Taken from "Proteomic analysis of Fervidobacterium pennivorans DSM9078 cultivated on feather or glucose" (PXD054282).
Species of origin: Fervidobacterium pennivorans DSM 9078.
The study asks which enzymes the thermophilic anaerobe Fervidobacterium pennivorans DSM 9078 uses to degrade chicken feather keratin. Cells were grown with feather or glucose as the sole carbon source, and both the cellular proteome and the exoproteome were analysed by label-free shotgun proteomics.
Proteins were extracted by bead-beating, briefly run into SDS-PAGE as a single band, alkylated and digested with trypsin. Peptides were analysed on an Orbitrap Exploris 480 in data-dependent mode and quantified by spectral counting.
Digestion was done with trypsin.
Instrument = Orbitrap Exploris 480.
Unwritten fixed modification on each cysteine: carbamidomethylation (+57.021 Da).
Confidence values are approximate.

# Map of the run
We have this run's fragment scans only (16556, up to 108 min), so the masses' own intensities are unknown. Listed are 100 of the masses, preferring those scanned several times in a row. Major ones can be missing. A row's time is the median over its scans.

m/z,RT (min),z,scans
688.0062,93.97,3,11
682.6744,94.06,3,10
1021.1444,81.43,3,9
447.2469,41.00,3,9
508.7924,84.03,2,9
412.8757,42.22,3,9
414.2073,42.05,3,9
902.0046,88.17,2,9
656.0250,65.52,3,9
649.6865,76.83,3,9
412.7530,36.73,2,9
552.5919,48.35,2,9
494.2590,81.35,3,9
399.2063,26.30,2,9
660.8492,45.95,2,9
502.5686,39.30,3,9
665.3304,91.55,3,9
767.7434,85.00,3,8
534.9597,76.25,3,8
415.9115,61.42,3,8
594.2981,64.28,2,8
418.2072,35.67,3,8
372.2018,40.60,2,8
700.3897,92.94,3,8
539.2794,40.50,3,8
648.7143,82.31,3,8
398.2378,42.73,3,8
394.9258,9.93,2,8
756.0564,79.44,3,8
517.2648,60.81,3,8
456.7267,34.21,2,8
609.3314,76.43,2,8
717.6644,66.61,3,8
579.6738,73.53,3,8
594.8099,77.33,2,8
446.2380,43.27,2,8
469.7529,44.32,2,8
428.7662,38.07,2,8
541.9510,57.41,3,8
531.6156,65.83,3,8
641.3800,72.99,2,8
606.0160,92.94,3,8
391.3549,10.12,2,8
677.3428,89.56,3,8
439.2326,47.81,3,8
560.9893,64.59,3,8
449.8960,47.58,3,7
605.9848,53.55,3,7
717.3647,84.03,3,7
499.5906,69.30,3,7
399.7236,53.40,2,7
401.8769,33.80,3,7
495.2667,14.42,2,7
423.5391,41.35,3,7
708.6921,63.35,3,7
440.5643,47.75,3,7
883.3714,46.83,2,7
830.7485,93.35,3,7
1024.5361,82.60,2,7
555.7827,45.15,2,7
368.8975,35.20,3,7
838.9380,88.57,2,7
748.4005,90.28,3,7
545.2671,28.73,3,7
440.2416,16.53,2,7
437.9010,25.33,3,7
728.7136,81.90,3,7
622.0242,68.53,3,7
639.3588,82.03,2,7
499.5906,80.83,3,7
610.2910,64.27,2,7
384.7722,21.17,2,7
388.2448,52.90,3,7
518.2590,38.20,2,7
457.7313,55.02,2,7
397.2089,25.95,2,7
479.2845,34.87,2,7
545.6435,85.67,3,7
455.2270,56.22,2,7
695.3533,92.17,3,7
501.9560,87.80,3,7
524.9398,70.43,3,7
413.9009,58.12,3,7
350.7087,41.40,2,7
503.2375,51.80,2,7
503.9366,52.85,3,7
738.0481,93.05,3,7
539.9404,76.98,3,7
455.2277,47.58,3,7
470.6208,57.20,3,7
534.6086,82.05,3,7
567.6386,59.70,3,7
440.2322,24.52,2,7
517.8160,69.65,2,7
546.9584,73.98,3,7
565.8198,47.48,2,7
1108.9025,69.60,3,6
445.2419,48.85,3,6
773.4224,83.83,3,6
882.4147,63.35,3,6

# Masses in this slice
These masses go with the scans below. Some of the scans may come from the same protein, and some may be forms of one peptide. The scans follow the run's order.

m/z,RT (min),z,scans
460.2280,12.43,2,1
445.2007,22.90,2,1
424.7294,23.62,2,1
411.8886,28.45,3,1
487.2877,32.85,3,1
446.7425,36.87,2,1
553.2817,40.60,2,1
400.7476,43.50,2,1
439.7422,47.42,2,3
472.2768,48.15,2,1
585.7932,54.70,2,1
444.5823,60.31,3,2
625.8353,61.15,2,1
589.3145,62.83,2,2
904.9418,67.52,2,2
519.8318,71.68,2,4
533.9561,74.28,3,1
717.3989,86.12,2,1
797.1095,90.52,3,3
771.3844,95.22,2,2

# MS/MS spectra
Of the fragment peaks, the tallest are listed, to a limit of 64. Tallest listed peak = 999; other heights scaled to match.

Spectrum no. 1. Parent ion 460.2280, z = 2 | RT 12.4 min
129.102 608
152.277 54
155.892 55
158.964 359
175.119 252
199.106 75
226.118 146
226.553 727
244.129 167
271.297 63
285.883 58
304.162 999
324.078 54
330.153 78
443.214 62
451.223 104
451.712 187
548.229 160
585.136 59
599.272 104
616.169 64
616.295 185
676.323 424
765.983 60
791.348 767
Fragment ions:
175.119 → y1 +R
304.162 → y2 +E
548.229 → y4 +ED
676.323 → y5 +K
791.348 → y6 +D
244.129 → b2 +KD
616.295 → b5 +KED
330.153 → y5-NH3^2+
226.118 → b2-H2O
599.272 → b5-NH3
451.223 → p-H2O^2+
451.712 → p-NH3^2+
Likeliest peptide: KDKEDER (99%)
Protein: DUF1015 domain-containing protein (Ferpe_0324, H9UAC2)

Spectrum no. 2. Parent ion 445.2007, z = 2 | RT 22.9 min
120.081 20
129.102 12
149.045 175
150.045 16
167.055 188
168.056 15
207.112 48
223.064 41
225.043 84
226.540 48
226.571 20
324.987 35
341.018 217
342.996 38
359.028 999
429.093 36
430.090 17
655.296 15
Fragment ions:
655.296 → y5
129.102 → y1-H2O
207.112 → a2
120.081 → imm(F)
Likeliest peptide: SFEESYK (60%)
Protein: Flavin-dependent thymidylate synthase (thyX, H9UE68), if the peptide is right

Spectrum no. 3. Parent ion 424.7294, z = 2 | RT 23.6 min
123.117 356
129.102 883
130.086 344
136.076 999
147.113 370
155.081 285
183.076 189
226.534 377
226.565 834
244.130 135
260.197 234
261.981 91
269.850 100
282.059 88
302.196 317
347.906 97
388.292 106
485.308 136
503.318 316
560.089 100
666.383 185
Fragment ions:
147.113 → y1 +K
260.197 → y2 +I
388.292 → y3 +K
503.318 → y4 +D
666.383 → y5 +Y
183.076 → b2 +(-17.03)-QA
129.102 → y1-H2O
130.086 → y1-NH3
485.308 → y4-H2O
155.081 → a2
244.130 → int(DK)
136.076 → imm(Y)
Likeliest peptide: (-17.03)-QAYDKIK (99%)
Protein: Fervidolysin (fls, Q93LQ6)

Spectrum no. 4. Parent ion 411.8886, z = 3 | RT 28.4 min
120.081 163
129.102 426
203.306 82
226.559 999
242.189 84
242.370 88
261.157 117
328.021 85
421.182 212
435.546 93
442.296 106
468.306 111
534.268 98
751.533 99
Fragment ions:
261.157 → y2 +NK
421.182 → y3 +C
534.268 → y4 +L
242.189 → b2 +KL
442.296 → b4 +TV
129.102 → y1-H2O
Likeliest peptide: KLTVEELCNK (99%)
Protein: Methenyl tetrahydrofolate cyclohydrolase (Ferpe_1443, H9UDC1)

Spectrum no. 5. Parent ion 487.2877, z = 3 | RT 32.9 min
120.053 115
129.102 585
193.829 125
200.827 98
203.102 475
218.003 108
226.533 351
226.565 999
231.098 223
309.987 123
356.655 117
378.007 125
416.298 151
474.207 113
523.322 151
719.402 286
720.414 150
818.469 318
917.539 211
Fragment ions:
416.298 → y3 +LKR
719.402 → y6 +SSE
818.469 → y7 +V
917.539 → y8 +V
523.322 → y9^2+ +K
231.098 → b2 +TE
203.102 → a2
Likeliest peptide: TEAIKVVSSELKR (99%)
Protein: ABC-type metal ion transport system, periplasmic component/surface adhesin (Ferpe_1190, H9UCP0)

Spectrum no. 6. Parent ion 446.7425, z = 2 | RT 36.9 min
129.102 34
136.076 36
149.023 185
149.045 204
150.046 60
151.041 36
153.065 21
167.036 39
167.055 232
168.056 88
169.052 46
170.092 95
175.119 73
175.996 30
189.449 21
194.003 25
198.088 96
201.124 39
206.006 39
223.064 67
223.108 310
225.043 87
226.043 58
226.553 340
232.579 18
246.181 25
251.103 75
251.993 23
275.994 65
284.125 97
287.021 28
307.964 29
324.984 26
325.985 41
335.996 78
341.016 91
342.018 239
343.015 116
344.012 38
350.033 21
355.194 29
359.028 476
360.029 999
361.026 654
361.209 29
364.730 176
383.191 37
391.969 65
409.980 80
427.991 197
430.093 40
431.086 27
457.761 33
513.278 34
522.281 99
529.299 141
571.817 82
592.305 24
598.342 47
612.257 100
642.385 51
Fragment ions:
246.181 → y2 +VK
361.209 → y3 +D
529.299 → y5 +PA
642.385 → y6 +L
251.103 → b2 +SY
129.102 → y1-H2O
223.108 → a2
136.076 → imm(Y)
Likeliest peptide: SYLPADVK (90%)
Protein: Bifunctional protein GlmU (glmU, H9UBV2)

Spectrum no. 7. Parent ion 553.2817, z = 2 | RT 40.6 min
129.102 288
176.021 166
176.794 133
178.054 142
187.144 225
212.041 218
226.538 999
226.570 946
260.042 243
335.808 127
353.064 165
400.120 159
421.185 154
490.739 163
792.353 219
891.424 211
Fragment ions:
421.185 → y3 +CNK
792.353 → y6 +EEL
891.424 → y7 +V
129.102 → y1-H2O
187.144 → a2
Likeliest peptide: LTVEELCNK (90%)
Protein: Methenyl tetrahydrofolate cyclohydrolase (Ferpe_1443, H9UDC1)

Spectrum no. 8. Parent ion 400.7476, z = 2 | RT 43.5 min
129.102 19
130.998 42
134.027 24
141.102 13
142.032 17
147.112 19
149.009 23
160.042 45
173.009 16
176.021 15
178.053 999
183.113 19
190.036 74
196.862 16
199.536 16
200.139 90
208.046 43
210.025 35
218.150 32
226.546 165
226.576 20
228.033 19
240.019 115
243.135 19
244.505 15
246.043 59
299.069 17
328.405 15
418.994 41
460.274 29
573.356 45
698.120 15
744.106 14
Fragment ions:
147.112 → y1 +K
218.150 → y2 +A
460.274 → y4 +EL
573.356 → y5 +I
129.102 → y1-H2O
200.139 → a2
Likeliest peptide: NIIELAK (90%)
Protein: ABC-type metal ion transport system, periplasmic component/surface adhesin (Ferpe_1190, H9UCP0)

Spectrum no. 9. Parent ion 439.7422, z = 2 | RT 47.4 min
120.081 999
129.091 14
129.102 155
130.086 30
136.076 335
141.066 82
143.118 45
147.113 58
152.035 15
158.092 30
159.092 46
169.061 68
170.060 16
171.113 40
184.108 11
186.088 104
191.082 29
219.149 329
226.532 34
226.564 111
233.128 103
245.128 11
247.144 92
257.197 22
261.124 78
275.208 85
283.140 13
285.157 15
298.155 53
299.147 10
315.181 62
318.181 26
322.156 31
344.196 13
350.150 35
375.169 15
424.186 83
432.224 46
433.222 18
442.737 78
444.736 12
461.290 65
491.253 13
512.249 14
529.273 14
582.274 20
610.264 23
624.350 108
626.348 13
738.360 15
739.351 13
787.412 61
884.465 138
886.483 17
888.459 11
Fragment ions: nothing assigned
Likeliest peptide: no peptide assigned
Several fragments fit a peptide of similar m/z: FVANPYYWKK (3+), giving y1 147.113, b2 247.144, y2 275.208, b3 318.181, b4 432.224, y3 461.290, b5 529.273, y4 624.350, y5 787.412, y6 884.465

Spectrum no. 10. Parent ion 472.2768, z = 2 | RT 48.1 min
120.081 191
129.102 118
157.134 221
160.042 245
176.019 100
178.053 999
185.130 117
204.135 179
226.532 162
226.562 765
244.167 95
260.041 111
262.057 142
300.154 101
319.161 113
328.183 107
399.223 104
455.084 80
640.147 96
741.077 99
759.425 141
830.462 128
Fragment ions:
204.135 → y2 +GK
319.161 → y3 +D
759.425 → y7
830.462 → y8 +A
185.130 → b2 +IA
300.154 → b3 +D
399.223 → b4 +V
129.102 → y1-H2O
157.134 → a2
Likeliest peptide: IADVLIDGK (99%)
Protein: TIGR00725 family protein (Ferpe_1325, H9UD09)

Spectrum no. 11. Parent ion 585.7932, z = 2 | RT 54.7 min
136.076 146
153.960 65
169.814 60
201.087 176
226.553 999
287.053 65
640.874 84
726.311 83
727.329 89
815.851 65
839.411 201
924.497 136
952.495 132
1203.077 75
Fragment ions:
726.311 → b6
839.411 → b7 +L
952.495 → b8 +L
201.087 → y2-H2O
924.497 → a8
136.076 → imm(Y)
Likeliest peptide: YAYRGDLLEA (90%)
Protein: Flavin-dependent thymidylate synthase (thyX, H9UE68)

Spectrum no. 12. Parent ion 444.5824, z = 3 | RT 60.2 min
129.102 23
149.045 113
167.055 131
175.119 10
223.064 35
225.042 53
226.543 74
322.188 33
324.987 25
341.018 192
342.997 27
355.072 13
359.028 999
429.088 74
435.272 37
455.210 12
Fragment ions:
175.119 → y1 +R
322.188 → y2 +F
435.272 → y3 +I
Likeliest peptide: SKPEIDNLIFR (90%)
Protein: DUF1015 domain-containing protein (Ferpe_0324, H9UAC2)

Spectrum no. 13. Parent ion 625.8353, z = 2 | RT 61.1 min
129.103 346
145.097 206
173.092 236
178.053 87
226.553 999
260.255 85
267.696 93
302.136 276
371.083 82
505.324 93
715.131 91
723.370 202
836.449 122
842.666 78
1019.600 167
Fragment ions:
723.370 → y6
836.449 → y7 +L
173.092 → b2 +TA
302.136 → b3 +E
129.103 → y1-H2O
145.097 → a2
Likeliest peptide: TAEILGLDYQK (90%)
Protein: Acetate kinase (ackA, H9UAT5)

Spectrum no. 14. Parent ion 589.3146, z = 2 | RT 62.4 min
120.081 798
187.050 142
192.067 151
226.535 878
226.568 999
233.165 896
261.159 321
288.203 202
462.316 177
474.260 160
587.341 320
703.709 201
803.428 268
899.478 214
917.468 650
Fragment ions:
288.203 → y2 +IR
474.260 → y4 +GE
587.341 → y5 +I
803.428 → y7 +TD
917.468 → y8 +N
261.159 → b2 +FL
233.165 → a2
120.081 → imm(F)
Likeliest peptide: FLNTDIGEIR (99%)
Protein: UDP-glucose 4-epimerase (Ferpe_0104, H9U9S3)

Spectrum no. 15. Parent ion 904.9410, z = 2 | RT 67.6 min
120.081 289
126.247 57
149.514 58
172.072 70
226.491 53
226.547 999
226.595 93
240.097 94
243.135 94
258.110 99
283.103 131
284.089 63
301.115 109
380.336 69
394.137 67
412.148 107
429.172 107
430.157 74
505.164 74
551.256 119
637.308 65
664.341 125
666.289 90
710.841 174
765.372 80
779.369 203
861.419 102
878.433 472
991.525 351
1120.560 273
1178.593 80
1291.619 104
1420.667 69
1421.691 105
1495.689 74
Fragment ions:
637.308 → y5
1495.689 → y13
243.135 → b2 +LE
120.081 → imm(F)
Likeliest peptide: LEAELGNM(+15.99)QGLVEDFK (45%)

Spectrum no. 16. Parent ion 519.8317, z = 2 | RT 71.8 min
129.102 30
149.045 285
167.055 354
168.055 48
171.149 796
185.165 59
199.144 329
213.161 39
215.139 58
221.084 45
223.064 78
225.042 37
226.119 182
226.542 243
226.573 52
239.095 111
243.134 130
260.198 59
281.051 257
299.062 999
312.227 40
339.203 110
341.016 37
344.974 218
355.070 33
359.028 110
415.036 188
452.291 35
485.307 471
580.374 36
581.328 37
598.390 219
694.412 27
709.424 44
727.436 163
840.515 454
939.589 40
Fragment ions:
260.198 → y2 +IK
485.307 → y4 +PQ
598.390 → y5 +L
727.436 → y6 +E
840.515 → y7 +L
939.589 → y8 +V
199.144 → b2 +VV
312.227 → b3 +L
129.102 → y1-H2O
709.424 → y6-H2O
171.149 → a2
185.165 → int(VL-CO)
213.161 → int(VL)
215.139 → int(LE-CO)
226.119 → int(PQ)
243.134 → int(LE)
339.203 → int(LPQ)
Likeliest peptide: VVLELPQIK (99%)
Protein: Fervidolysin (fls, Q93LQ6)

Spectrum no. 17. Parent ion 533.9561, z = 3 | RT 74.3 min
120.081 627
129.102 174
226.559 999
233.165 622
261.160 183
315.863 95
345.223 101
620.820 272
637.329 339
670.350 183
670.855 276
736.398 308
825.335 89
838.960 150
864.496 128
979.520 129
Fragment ions:
345.223 → y3 +IGR
637.329 → y5 +YE
736.398 → y6 +V
864.496 → y7 +K
979.520 → y8 +D
620.820 → y11^2+ +GGF
670.350 → y12^2+ +V
261.160 → b2 +FI
233.165 → a2
120.081 → imm(F)
670.855 → y12^2+ iso1
Likeliest peptide: FIVGGFDKVYEIGR (99%)
Protein: Lysine--tRNA ligase (lysS, H9UDF1)

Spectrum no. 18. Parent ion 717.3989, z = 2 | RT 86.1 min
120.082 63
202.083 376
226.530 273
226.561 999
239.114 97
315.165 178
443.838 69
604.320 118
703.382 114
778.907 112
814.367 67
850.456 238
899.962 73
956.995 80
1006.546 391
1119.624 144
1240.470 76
Fragment ions:
604.320 → y5
703.382 → y6 +V
850.456 → y7 +F
1006.546 → y9 +GV
1119.624 → y10 +I
202.083 → b2 +SN
315.165 → b3 +L
120.082 → imm(F)
Likeliest peptide: SNLIGVFVGPQFR (99%)
Protein: ABC-type metal ion transport system, periplasmic component/surface adhesin (Ferpe_1190, H9UCP0)

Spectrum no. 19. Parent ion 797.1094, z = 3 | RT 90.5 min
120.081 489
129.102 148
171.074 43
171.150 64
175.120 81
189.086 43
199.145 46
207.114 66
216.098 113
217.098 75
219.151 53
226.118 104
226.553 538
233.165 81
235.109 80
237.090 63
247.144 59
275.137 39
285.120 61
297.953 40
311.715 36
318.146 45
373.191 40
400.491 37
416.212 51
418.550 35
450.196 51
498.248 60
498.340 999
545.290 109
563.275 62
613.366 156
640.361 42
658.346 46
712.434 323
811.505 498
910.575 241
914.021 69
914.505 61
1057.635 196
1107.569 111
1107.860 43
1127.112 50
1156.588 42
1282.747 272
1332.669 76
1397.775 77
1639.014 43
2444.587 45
Fragment ions:
175.120 → y1 +R
498.340 → y4 +PLL
613.366 → y5 +D
712.434 → y6 +V
811.505 → y7 +V
910.575 → y8 +V
1057.635 → y9 +F
1282.747 → y11 +PQ
1397.775 → y12 +D
914.021 → y16^2+
235.109 → b2 +FS
450.196 → b4 +TN
563.275 → b5 +L
1107.569 → b10
1332.669 → b12 +PQ
217.098 → b2-H2O
318.146 → b3-H2O
545.290 → b10-H2O^2+
207.114 → a2
171.074 → int(ST-H2O)
171.150 → int(VV-CO)
189.086 → int(ST)
199.145 → int(VV)
216.098 → int(TN)
219.151 → int(FV-CO)
226.118 → int(PQ)
247.144 → int(FV)
416.212 → int(STNL)
120.081 → imm(F)
Likeliest peptide: FSTNLSTLKDPQFVVVDPLLR (99%)
Protein: Fervidolysin (fls, Q93LQ6)

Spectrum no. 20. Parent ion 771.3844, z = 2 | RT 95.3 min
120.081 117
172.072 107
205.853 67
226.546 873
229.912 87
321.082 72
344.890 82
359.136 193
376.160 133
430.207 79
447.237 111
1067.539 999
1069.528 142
Fragment ions:
1067.539 → y9
172.072 → b2 +GN
376.160 → b4 +FG
359.136 → b4-NH3
120.081 → imm(F)
Likeliest peptide: GNFGVPTVFVSMMR (60%)
Protein: Fervidolysin (fls, Q93LQ6), if the peptide is right

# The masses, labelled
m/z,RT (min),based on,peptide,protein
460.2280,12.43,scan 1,KDKEDER,DUF1015 domain-containing protein (H9UAC2)
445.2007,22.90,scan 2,SFEESYK (uncertain),"thyX, if the peptide is right"
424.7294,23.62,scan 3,(-17.03)-QAYDKIK,fls
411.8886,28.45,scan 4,KLTVEELCNK,Methenyl tetrahydrofolate cyclohydrolase (H9UDC1)
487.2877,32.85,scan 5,TEAIKVVSSELKR,"ABC-type metal ion transport system, periplasmic component/surface adhesin (H9UCP0)"
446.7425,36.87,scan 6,SYLPADVK,glmU
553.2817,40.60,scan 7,LTVEELCNK,Methenyl tetrahydrofolate cyclohydrolase (H9UDC1)
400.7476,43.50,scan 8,NIIELAK,"ABC-type metal ion transport system, periplasmic component/surface adhesin (H9UCP0)"
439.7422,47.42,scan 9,not assigned,-
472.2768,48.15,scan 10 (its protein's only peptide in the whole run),IADVLIDGK,TIGR00725 family protein (H9UD09) (rests on one peptide)
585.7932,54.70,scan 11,YAYRGDLLEA,thyX
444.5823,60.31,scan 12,SKPEIDNLIFR,DUF1015 domain-containing protein (H9UAC2)
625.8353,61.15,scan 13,TAEILGLDYQK,ackA
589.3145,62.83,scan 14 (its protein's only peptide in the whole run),FLNTDIGEIR,UDP-glucose 4-epimerase (H9U9S3) (rests on one peptide)
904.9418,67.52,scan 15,LEAELGNM(+15.99)QGLVEDFK (only a guess),-
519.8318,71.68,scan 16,VVLELPQIK,fls
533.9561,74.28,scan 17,FIVGGFDKVYEIGR,lysS
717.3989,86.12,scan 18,SNLIGVFVGPQFR,"ABC-type metal ion transport system, periplasmic component/surface adhesin (H9UCP0)"
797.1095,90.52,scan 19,FSTNLSTLKDPQFVVVDPLLR,fls
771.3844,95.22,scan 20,GNFGVPTVFVSMMR (uncertain),"fls, if the peptide is right"

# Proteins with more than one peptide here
- Scans 1 and 12: 2 peptides of DUF1015 domain-containing protein (Ferpe_0324, H9UAC2). These scans cover residues 126-132 and 152-162 of its 411 residues.
- Scans 3, 16 and 19: 3 peptides of Fervidolysin (fls, Q93LQ6). These scans cover residues 83-91, 104-110 and 590-610 of its 699 residues. Scan 20 may belong here too.
- Scans 4 and 7: 2 peptides of Methenyl tetrahydrofolate cyclohydrolase (Ferpe_1443, H9UDC1). These scans cover residues 7-16 of its 210 residues.
- Scans 5, 8 and 18: 3 peptides of ABC-type metal ion transport system, periplasmic component/surface adhesin (Ferpe_1190, H9UCP0). These scans cover residues 216-222 and 224-249 of its 282 residues.